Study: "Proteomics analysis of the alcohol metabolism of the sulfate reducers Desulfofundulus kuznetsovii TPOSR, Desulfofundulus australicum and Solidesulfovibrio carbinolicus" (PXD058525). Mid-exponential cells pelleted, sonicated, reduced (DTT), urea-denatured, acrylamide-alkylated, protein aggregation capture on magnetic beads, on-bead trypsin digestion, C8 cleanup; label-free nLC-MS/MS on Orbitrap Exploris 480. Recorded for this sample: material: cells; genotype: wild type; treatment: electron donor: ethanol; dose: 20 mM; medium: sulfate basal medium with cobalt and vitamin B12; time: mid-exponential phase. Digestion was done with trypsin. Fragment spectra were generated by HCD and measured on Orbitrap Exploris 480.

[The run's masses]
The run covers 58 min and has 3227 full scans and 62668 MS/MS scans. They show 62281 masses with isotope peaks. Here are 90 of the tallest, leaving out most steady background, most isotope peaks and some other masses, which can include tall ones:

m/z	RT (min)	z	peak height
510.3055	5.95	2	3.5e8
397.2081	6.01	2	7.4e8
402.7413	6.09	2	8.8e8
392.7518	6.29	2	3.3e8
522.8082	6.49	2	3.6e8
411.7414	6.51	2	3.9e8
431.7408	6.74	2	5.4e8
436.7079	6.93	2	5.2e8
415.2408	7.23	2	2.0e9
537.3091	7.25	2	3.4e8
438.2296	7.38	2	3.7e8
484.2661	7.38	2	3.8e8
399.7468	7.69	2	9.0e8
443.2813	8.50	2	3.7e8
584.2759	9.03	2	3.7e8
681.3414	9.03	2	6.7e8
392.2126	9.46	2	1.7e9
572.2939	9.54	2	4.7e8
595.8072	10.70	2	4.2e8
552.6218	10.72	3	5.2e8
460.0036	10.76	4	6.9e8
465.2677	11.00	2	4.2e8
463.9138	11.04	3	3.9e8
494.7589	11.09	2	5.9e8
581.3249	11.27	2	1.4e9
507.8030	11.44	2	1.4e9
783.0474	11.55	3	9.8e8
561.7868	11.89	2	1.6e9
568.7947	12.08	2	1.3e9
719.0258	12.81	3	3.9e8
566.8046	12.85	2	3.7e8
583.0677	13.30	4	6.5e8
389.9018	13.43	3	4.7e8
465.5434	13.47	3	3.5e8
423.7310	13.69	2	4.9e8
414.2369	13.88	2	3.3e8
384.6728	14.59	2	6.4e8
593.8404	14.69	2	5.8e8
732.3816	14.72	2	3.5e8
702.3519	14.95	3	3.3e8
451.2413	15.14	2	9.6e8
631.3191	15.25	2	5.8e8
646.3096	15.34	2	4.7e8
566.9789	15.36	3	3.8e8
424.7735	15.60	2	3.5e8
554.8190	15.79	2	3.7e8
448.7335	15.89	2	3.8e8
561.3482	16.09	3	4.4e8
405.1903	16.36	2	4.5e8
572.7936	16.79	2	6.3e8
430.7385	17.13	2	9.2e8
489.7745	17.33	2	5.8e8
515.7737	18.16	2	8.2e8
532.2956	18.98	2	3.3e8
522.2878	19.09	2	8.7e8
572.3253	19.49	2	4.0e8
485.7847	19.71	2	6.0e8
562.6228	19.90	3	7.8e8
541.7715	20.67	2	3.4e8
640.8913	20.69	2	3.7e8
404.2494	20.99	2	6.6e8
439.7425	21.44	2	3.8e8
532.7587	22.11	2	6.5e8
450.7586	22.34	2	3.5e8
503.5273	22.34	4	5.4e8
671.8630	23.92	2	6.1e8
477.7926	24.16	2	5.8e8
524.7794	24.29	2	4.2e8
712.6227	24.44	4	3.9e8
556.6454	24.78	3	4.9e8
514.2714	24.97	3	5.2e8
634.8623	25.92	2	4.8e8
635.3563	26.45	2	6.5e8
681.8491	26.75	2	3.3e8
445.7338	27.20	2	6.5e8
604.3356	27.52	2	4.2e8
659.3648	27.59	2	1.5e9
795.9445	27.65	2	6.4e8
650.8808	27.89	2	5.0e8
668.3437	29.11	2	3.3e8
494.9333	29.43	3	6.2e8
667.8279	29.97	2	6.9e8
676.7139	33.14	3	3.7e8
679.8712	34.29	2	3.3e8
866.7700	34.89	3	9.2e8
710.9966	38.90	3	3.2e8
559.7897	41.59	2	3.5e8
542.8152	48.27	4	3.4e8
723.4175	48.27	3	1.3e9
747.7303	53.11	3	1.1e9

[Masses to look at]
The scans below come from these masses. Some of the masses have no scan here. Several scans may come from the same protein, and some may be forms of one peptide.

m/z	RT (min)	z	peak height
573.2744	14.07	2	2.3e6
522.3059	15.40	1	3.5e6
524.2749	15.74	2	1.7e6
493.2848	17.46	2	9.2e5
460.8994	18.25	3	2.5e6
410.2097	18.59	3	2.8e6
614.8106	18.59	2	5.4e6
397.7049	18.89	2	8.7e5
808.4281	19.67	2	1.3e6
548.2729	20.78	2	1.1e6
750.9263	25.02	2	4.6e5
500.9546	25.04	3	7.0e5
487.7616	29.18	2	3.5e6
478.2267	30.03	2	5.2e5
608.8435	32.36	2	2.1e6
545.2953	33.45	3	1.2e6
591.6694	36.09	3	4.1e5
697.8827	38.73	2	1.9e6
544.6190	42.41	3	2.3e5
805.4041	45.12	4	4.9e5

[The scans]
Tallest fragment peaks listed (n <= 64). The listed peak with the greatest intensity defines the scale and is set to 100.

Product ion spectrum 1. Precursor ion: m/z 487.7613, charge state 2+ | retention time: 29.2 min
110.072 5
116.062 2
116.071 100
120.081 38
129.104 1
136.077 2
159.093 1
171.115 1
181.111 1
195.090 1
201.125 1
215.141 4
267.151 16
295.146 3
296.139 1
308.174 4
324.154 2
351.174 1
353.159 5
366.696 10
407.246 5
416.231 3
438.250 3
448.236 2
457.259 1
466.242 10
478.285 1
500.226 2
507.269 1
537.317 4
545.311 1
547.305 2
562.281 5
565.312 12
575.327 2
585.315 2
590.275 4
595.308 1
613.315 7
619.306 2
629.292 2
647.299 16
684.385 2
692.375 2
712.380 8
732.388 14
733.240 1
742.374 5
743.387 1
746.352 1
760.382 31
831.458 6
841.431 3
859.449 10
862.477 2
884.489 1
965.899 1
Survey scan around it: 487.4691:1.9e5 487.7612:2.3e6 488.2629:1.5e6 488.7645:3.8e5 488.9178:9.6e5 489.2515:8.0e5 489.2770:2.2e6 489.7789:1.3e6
Peaks accounted for: Imm-H at 110.072, y1 at 116.071, Imm-F at 120.081, internal GL at 171.115, internal HG at 195.090, y2 at 215.141, a2 at 267.151, b2 at 295.146, internal SAH at 296.139, internal HGL at 308.174, b6^2 at 324.154, internal SAHG at 353.159, a5 at 562.281, b5 at 590.275, a6 at 619.306, b6-18 at 629.292, b6 at 647.299, a7 at 732.388, b7-18 at 742.374, b7 at 760.382, a8 at 831.458, b8 at 859.449
Rank 1: FFSAHGLVP
Probability correct: 0.90

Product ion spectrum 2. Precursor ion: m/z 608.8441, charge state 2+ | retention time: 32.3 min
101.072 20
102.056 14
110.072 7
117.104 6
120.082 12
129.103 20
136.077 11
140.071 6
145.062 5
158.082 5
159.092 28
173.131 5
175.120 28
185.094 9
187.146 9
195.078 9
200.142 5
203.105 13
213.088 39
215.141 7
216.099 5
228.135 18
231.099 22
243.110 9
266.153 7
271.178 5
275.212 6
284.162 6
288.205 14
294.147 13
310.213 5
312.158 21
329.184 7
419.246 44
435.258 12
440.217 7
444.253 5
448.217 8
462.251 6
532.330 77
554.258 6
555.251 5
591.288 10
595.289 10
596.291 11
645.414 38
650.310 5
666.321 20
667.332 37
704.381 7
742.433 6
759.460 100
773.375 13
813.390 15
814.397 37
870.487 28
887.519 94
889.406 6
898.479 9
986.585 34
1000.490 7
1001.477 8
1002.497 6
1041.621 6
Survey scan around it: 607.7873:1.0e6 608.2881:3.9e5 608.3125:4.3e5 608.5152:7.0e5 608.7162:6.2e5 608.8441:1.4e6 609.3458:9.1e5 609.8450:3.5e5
Peaks accounted for: Imm-Q at 101.072, a1 at 102.056, y1 at 175.120, internal VQ-28 at 200.142, a2 at 203.105, b2-18 at 213.088, internal VQ at 228.135, b2 at 231.099, internal QN at 243.110, y2-17 at 271.178, y2 at 288.205, b3-18 at 312.158, internal TVQ at 329.184, y3 at 419.246, b4-18 at 440.217, y4 at 532.330, b5-18 at 554.258, y5 at 645.414, y6-17 at 742.433, y6 at 759.460, y7-17 at 870.487, y7 at 887.519, y8 at 986.585
Rank 1: ETVQNILMLR
Probability correct: 0.99
Apparently also in the isolation window: SGAWFAFGSER (2+, m/z 607.79): b2 at 145.062, b3 at 216.099, y4 at 448.217, y5 at 595.289, y6 at 666.321, y7 at 813.390

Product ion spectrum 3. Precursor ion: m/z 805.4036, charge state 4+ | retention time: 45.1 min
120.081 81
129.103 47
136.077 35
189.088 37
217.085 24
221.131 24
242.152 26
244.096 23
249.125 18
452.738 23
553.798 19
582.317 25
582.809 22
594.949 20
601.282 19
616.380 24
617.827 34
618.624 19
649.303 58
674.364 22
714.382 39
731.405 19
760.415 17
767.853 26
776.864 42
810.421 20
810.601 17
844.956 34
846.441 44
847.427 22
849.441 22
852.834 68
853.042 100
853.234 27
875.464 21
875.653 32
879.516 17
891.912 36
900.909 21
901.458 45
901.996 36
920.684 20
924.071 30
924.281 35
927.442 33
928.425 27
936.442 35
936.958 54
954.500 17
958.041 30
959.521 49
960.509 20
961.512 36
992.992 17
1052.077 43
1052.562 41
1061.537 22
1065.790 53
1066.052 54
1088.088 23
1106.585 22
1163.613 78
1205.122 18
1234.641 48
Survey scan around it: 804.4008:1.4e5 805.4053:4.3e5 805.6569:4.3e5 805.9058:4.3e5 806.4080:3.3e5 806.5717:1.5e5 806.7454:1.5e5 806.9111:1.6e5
Peaks accounted for: Imm-F at 120.081, Imm-Y at 136.077, a2 at 221.131, internal LAG at 242.152, b2 at 249.125, b7^2 at 452.738, y9^2 at 553.798, y10^2 at 582.317, y5 at 616.380, y11^2 at 617.827, b10^2 at 649.303, y12^2 at 674.364, y6-17 at 714.382, y6 at 731.405, y14^2 at 760.415, b13-18^2 at 767.853, b13^2 at 776.864, y7 at 846.441, b15-18^2 at 891.912, b15^2 at 900.909, b16-18^2 at 927.442, b16^2 at 936.442, y8 at 959.521, y18^2 at 961.512, b17^2 at 992.992, y9 at 1106.585, y10 at 1163.613, y11 at 1234.641
Rank 1: FTYKQVHYDDPASFTALAGFLDDLAKER
Probability correct: 0.99

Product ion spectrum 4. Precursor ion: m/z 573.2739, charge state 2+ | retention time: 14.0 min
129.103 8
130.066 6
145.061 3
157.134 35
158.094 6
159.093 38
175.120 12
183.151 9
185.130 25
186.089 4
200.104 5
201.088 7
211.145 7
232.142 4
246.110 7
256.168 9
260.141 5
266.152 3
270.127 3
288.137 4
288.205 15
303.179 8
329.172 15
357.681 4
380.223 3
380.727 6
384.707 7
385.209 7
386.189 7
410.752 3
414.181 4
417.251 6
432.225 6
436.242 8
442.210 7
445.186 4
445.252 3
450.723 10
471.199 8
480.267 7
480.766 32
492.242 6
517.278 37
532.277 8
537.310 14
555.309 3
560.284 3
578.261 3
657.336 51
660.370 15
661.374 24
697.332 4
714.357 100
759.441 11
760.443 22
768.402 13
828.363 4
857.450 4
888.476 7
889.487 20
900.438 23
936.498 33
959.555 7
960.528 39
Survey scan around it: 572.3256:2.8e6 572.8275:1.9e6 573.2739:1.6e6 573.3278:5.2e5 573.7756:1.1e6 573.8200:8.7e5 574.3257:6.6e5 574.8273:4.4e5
Peaks accounted for: b2 at 145.061, y1-17 at 158.094, Imm-W at 159.093, y1 at 175.120, y2 at 232.142, b3 at 246.110, y3 at 303.179, y6^2 at 329.172, y7^2 at 357.681, b4-18 at 414.181, y4 at 432.225, y8-17^2 at 442.210, y8^2 at 450.723, b5-18 at 471.199, y9-18^2 at 492.242, y5 at 560.284, y6 at 657.336, y7-17 at 697.332, y7 at 714.357, y8 at 900.438
Rank 1: SGTWGPQEAGR
Probability correct: 0.99
Apparently also in the isolation window: ALAEVKDEIR (2+, m/z 572.33): b2 at 185.130, b3 at 256.168, y2 at 288.205, b4 at 385.209, y3 at 417.251, y4 at 532.277, y5 at 660.370, y6 at 759.441

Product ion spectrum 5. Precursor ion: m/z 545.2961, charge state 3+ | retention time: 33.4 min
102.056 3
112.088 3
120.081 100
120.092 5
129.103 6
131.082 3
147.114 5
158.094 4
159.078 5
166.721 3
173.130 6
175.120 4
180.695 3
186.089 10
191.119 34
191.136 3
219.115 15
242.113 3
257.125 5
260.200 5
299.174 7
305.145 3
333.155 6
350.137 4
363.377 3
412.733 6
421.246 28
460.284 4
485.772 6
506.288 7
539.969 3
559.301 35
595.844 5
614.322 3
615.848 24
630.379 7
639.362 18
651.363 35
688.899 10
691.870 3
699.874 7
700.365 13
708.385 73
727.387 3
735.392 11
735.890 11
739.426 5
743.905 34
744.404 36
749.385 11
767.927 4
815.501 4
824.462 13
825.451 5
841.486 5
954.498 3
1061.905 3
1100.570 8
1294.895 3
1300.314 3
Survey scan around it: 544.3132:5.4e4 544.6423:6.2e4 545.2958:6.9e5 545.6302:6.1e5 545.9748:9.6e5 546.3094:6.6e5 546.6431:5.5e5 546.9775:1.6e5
Peaks accounted for: Imm-E at 102.056, Imm-R-17 at 112.088, Imm-F at 120.081, y1-17 at 158.094, y1 at 175.120, internal AN at 186.089, a2 at 191.119, b2 at 219.115, internal ANA at 257.125, internal NAI at 299.174, b3 at 333.155, y6-17^2 at 412.733, y6^2 at 421.246, y7^2 at 485.772, y8^2 at 559.301, y4-17 at 614.322, y9^2 at 615.848, y10^2 at 651.363, y11-17^2 at 699.874, y11^2 at 708.385, y12-17^2 at 735.392, y12-17^2 M+1 at 735.890, y12^2 at 743.905, y12^2 M+1 at 744.404, y6-17 at 824.462, y6 at 841.486, y8-17 at 1100.570
Rank 1: FANAIFEPLWNRR
Probability correct: 0.99

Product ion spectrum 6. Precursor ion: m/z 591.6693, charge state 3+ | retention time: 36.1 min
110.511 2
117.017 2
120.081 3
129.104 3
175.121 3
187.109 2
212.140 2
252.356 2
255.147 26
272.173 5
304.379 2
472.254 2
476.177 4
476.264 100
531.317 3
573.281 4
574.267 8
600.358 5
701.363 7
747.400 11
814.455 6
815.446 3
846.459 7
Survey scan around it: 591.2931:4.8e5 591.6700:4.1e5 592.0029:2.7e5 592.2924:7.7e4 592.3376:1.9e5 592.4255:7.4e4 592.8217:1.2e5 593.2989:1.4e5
Peaks accounted for: Imm-F at 120.081, y1-18 at 129.104, a2 at 187.109, y5 at 531.317, b6 at 701.363, y7 at 747.400, b7 at 814.455, y8 at 846.459
Rank 1: DVKPFNLLVSEGDVLK
Probability correct: 0.90

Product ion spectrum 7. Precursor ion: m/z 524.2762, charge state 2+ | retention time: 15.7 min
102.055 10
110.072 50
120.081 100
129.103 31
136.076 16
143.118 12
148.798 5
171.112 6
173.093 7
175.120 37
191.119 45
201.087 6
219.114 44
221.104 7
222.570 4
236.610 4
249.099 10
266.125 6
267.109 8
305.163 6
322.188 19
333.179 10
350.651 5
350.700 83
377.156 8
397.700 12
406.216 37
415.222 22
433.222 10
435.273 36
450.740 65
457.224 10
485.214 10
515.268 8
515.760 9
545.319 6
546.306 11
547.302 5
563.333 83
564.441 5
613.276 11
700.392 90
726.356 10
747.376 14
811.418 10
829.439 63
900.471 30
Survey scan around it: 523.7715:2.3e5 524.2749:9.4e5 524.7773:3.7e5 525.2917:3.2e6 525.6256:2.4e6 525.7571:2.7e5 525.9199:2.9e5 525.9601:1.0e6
Peaks accounted for: Imm-E at 102.055, Imm-H at 110.072, Imm-F at 120.081, internal AE-28 at 173.093, y1 at 175.120, a2 at 191.119, internal AE at 201.087, b2 at 219.114, internal EH-18 at 249.099, internal HQ at 266.125, internal EH at 267.109, y2-17 at 305.163, y2 at 322.188, y5^2 at 350.700, y6-18^2 at 406.216, y6^2 at 415.222, y3 at 435.273, y7^2 at 450.740, a4 at 457.224, b4 at 485.214, parent-18^2 at 515.268, parent-17^2 at 515.760, y4-18 at 545.319, y4-17 at 546.306, y4 at 563.333, b5 at 613.276, y5 at 700.392, b6 at 726.356, y6-18 at 811.418, y6 at 829.439, y7 at 900.471
Rank 1: FAEHQIFR
Probability correct: 0.99

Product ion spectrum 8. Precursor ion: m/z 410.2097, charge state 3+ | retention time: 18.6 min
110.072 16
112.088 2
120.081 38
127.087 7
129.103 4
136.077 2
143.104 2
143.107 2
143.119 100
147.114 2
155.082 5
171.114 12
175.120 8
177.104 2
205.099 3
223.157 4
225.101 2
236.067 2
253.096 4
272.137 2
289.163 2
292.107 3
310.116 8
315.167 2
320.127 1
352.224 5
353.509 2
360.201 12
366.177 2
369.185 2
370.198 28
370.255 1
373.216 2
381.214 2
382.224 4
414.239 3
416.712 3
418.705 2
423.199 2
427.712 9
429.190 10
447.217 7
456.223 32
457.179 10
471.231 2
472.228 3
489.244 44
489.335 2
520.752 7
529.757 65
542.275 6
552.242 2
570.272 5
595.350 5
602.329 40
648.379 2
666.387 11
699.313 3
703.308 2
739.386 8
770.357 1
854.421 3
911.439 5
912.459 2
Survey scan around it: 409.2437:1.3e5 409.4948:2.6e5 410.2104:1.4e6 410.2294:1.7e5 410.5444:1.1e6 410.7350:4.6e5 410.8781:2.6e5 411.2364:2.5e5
Peaks accounted for: Imm-H at 110.072, Imm-R-17 at 112.088, Imm-F at 120.081, a2 at 143.119, b2 at 171.114, y1 at 175.120, internal FG-28 at 177.104, internal FG at 205.099, internal DH-28 at 225.101, internal DH at 253.096, y2-17 at 272.137, y2 at 289.163, internal GDH at 310.116, internal FGD at 320.127, y9^3 at 353.509, y3 at 360.201, internal DHI at 366.177, y6^2 at 370.198, y7-18^2 at 418.705, internal GDHI at 423.199, y7^2 at 427.712, y8-18^2 at 447.217, y8^2 at 456.223, y4-18 at 471.231, y4 at 489.244, y9-18^2 at 520.752, y9^2 at 529.757, y5 at 602.329, y6 at 739.386, y7 at 854.421, y8 at 911.439
Rank 1: GIFGDHIEANR
Probability correct: 0.99

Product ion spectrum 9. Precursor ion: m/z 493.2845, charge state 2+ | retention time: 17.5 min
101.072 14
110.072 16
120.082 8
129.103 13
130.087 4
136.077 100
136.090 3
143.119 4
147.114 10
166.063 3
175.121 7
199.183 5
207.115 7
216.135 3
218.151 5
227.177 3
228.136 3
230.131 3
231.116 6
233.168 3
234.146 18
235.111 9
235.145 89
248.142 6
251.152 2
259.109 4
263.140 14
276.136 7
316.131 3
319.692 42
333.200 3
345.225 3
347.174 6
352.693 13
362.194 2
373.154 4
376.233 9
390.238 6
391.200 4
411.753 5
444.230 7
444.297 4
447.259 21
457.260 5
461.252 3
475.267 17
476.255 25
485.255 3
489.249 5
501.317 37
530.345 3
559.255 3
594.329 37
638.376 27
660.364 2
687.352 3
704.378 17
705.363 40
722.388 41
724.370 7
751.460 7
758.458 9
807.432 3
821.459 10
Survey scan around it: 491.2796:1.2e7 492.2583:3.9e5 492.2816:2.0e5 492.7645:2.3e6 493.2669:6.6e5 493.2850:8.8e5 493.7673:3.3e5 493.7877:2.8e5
Peaks accounted for: Imm-H at 110.072, Imm-Y at 136.077, y1 at 175.121, a2 at 207.115, b2 at 235.111, y6^2 at 319.692, y3 at 345.225, y7^2 at 376.233, y8^2 at 411.753, y4 at 444.297, a4 at 457.260, b4 at 485.255, y5 at 501.317, y6 at 638.376, y7 at 751.460
Rank 1: YAIHGVLGR
Probability correct: 0.99
Apparently also in the isolation window: YVQFGGVSK (2+, m/z 492.76): y1 at 147.114, y2 at 234.146, b2 at 263.140, y4 at 390.238, b3 at 391.200, y5 at 447.259, y6 at 594.329, y7 at 722.388, y8 at 821.459

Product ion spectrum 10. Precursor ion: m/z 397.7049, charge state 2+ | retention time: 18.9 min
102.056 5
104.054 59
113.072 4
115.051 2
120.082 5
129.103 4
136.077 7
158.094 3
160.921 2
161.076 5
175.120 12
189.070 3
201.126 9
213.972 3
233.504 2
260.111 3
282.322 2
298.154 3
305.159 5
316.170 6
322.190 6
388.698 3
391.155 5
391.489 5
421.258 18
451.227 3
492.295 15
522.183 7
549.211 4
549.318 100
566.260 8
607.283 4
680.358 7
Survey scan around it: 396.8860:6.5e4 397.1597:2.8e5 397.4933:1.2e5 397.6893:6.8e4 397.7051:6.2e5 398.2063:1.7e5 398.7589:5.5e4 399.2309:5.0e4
Peaks accounted for: Imm-M at 104.054, b2 at 115.051, Imm-F at 120.082, y1-17 at 158.094, internal GM-28 at 161.076, y1 at 175.120, internal GM at 189.070, y2-17 at 305.159, y2 at 322.190, parent-18^2 at 388.698, y3 at 421.258, y4 at 492.295, y5 at 549.318, y6 at 680.358
Rank 1: GGMGAVFR
Probability correct: 0.99

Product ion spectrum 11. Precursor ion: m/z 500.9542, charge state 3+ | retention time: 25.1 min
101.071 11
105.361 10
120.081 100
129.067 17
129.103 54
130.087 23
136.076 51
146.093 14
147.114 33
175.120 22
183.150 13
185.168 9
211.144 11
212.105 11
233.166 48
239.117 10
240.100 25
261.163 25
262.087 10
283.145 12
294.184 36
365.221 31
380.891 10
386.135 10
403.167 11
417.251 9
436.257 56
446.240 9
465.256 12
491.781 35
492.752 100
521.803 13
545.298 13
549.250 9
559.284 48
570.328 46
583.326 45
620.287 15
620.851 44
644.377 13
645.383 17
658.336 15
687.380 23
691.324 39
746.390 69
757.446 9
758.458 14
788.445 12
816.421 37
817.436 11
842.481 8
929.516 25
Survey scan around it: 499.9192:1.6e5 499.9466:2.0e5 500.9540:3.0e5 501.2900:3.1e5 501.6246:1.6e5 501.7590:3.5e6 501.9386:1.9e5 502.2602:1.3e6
Peaks accounted for: Imm-F at 120.081, y1 at 175.120, a2 at 233.166, b2 at 261.163, y8^2 at 465.256, y9^2 at 521.803, y5 at 559.284, y10^2 at 570.328, y11^2 at 620.851, y6 at 687.380, y7 at 816.421, y8 at 929.516
Rank 1: FLTPLLEKPSAER
Probability correct: 0.99
Apparently also in the isolation window: QQYFAAFK (2+, m/z 501.76): y1 at 147.114, y2 at 294.184, y3 at 365.221, y4 at 436.257, y5 at 583.326, y6 at 746.390

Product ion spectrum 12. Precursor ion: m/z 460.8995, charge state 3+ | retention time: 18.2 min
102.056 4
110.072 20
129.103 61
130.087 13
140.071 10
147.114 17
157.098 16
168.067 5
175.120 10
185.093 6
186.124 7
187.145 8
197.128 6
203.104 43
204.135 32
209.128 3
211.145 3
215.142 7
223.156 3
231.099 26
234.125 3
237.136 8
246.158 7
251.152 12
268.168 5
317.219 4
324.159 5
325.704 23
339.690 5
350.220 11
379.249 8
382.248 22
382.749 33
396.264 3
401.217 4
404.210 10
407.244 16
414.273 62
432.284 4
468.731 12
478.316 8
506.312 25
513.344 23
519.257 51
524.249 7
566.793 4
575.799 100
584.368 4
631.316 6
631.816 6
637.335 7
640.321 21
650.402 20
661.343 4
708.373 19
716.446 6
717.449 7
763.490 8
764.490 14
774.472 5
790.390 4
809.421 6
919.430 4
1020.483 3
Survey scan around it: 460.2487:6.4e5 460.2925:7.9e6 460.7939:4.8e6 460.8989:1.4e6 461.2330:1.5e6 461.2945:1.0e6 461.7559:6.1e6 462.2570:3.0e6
Peaks accounted for: Imm-E at 102.056, y1 at 175.120, a2 at 203.104, b2 at 231.099, y5^2 at 339.690, y6^2 at 404.210, y7^2 at 468.731, y8^2 at 519.257, y9-18^2 at 566.793, y9^2 at 575.799, y10-18^2 at 631.316, y10-18^2 M+1 at 631.816, y10^2 at 640.321, y5-17 at 661.343, y6-17 at 790.390, y7-17 at 919.430, y8-17 at 1020.483
Rank 1: TELTEEAFRER
Probability correct: 0.99
Apparently also in the isolation window: LTALYDAR (2+, m/z 461.76): b2 at 215.142, y2 at 246.158, y4 at 524.249, y5 at 637.335, y6 at 708.373, y7 at 809.421

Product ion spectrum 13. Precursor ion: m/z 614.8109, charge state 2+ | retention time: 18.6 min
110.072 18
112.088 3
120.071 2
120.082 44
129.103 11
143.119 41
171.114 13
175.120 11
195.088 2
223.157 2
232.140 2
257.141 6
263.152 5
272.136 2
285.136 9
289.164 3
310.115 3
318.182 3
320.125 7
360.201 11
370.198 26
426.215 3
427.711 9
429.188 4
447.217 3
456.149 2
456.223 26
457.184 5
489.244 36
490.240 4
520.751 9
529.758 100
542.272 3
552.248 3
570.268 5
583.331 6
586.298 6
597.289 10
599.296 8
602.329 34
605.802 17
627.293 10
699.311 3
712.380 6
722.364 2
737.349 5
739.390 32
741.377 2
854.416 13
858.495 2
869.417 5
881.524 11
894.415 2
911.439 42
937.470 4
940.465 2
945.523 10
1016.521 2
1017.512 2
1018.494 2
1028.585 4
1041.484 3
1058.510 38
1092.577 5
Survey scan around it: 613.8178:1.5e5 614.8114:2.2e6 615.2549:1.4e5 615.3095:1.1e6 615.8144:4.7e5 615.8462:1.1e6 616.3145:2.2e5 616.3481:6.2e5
The same neutral mass as scan 8, in a different charge state and at about the same time. The peaks in common include scan 8's y5, y6, y6^2, y7, y7^2, y8, y8^2 and y9^2.
Peaks accounted for: Imm-H at 110.072, Imm-R-17 at 112.088, Imm-F at 120.082, a2 at 143.119, b2 at 171.114, y1 at 175.120, y2-17 at 272.136, y2 at 289.164, internal GDH at 310.115, b3 at 318.182, internal FGD at 320.125, y3 at 360.201, y6^2 at 370.198, y7^2 at 427.711, y8-18^2 at 447.217, y8^2 at 456.223, internal FGDH at 457.184, y4 at 489.244, y9-18^2 at 520.751, y9^2 at 529.758, y10^2 at 586.298, y5 at 602.329, parent-18^2 at 605.802, b6 at 627.293, b7-18 at 722.364, y6 at 739.390, y7 at 854.416, b8 at 869.417, y8-17 at 894.415, y8 at 911.439, b9 at 940.465, y9-17 at 1041.484, y9 at 1058.510
Rank 1: GIFGDHIEANR
Probability correct: 0.99
Apparently also in the isolation window: HFSQVLPM[+15.9949]VR (2+, m/z 615.33): b2 at 285.136, b5 at 599.296, b6 at 712.380, y7 at 858.495, y8 at 945.523

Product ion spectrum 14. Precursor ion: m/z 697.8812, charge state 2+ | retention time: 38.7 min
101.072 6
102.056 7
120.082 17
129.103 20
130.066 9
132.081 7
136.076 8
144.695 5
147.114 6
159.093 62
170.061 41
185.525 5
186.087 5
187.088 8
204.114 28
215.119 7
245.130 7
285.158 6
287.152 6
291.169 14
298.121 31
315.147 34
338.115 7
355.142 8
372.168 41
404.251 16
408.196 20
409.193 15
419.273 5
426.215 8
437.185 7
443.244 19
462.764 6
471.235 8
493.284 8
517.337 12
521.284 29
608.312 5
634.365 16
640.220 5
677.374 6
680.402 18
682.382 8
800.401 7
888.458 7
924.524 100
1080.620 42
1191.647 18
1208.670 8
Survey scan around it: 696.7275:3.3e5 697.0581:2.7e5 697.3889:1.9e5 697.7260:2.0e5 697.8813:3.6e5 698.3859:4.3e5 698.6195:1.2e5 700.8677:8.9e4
Peaks accounted for: Imm-Q at 101.072, Imm-F at 120.082, y1-18 at 129.103, Imm-Y at 136.076, y1 at 147.114, Imm-W at 159.093, internal QG at 186.087, internal PF at 245.130, internal QGV at 285.158, a2 at 287.152, y3 at 291.169, b2-17 at 298.121, b2 at 315.147, b3-17 at 355.142, b3 at 372.168, y4 at 404.251, internal PFY at 408.196, a4 at 443.244, y8^2 at 462.764, b4 at 471.235, y5 at 517.337, internal PFYLI at 634.365, y6 at 680.402, y8 at 924.524, y10 at 1080.620, y11-17 at 1191.647, y11 at 1208.670
Rank 1: WQGVPFYLISGK
Probability correct: 0.99

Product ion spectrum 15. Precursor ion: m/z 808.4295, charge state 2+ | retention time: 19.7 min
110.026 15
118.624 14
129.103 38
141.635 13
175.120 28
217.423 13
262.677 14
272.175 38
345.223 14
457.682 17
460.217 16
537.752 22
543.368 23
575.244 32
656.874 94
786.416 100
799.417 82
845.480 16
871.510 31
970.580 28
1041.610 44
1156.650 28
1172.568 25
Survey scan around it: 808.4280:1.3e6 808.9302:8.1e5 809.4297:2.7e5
Peaks accounted for: y1 at 175.120, y3 at 345.223, b4 at 460.217, y5 at 543.368, b5 at 575.244, y12^2 at 656.874, parent-18^2 at 799.417, y8 at 871.510, y9 at 970.580, y10 at 1041.610, y11 at 1156.650, b11 at 1172.568
Rank 1: TSDRDAVQAEVVLGR
Probability correct: 0.99

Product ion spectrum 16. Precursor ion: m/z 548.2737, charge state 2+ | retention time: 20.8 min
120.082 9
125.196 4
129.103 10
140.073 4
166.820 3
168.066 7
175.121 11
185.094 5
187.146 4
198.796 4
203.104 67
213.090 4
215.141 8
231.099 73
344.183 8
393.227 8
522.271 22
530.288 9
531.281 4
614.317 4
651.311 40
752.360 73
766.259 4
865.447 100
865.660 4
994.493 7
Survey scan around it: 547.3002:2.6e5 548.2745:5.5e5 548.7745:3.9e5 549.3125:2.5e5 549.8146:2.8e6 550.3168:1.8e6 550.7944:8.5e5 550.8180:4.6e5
Peaks accounted for: Imm-F at 120.082, y1 at 175.121, internal LT-28 at 187.146, a2 at 203.104, b2-18 at 213.090, internal LT at 215.141, b2 at 231.099, b3 at 344.183, y3 at 393.227, y4 at 522.271, y5 at 651.311, y6 at 752.360, y7 at 865.447, y8 at 994.493
Rank 1: TELTEEAFR
Probability correct: 0.99

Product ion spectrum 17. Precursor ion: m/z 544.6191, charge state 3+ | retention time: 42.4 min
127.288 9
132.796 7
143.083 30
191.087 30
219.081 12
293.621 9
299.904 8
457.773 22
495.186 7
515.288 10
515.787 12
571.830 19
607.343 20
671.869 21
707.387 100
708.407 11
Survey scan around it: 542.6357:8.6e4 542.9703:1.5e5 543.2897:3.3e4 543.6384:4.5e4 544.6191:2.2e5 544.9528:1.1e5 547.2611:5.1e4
Peaks accounted for: internal AA at 143.083, a2 at 191.087, b2 at 219.081, y8^2 at 457.773, y9^2 at 515.288, y9^2 M+1 at 515.787, y10^2 at 571.830, y11^2 at 607.343, y12^2 at 671.869, y13^2 at 707.387
Rank 1: SMAEALDAALAAWRR
Probability correct: 0.90

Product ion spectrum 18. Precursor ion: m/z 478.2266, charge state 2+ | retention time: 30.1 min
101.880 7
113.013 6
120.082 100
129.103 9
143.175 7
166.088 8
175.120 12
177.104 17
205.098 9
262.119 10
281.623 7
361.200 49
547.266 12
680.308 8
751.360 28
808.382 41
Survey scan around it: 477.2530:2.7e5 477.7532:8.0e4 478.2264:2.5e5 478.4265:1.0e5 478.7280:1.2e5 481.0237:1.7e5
Peaks accounted for: Imm-F at 120.082, y1 at 175.120, a2 at 177.104, b2 at 205.098, b3 at 262.119, y2 at 361.200, y4 at 547.266, y6 at 751.360, y7 at 808.382
Rank 1: FGGFADWR
Probability correct: 0.99

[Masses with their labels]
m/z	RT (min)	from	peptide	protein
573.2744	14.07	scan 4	SGTWGPQEAGR	zwf
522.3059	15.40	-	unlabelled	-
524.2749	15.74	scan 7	FAEHQIFR	zwf
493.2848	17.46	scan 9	YAIHGVLGR	Serine/threonine protein kinase (A0A4P6HGN6)
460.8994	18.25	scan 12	TELTEEAFRER	zwf
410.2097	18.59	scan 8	GIFGDHIEANR	zwf
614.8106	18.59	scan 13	GIFGDHIEANR	zwf
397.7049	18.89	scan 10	GGMGAVFR	Serine/threonine protein kinase (A0A4P6HGN6)
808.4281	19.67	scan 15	TSDRDAVQAEVVLGR	zwf
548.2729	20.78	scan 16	TELTEEAFR	zwf
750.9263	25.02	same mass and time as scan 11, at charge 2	FLTPLLEKPSAER	zwf
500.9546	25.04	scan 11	FLTPLLEKPSAER	zwf
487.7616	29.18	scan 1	FFSAHGLVP	zwf
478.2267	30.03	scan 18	FGGFADWR	Serine/threonine protein kinase (A0A4P6HGN6)
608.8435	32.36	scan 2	ETVQNILMLR	zwf
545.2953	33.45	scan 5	FANAIFEPLWNRR	zwf
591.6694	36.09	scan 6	DVKPFNLLVSEGDVLK	Serine/threonine protein kinase (A0A4P6HGN6)
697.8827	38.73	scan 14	WQGVPFYLISGK	zwf
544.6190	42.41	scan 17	SMAEALDAALAAWRR	Serine/threonine protein kinase (A0A4P6HGN6)
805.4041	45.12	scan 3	FTYKQVHYDDPASFTALAGFLDDLAKER	zwf

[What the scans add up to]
- Scans 1, 2, 3, 4, 5, 7, 8, 11, 12, 13, 14, 15 and 16: 12 peptides of Glucose-6-phosphate 1-dehydrogenase (zwf, A0A4P6HU13, Solidesulfovibrio carbinolicus). These scans cover residues 2-16, 76-86, 109-136, 199-206, 214-236, 360-371, 394-404, 477-489 and 495-514 of its 514 residues.
- Scans 6, 9, 10, 17 and 18: 5 peptides of Serine/threonine protein kinase (C3Y92_02900, A0A4P6HGN6, Solidesulfovibrio carbinolicus). These scans cover residues 7-23, 141-156, 256-270 and 370-377 of its 448 residues.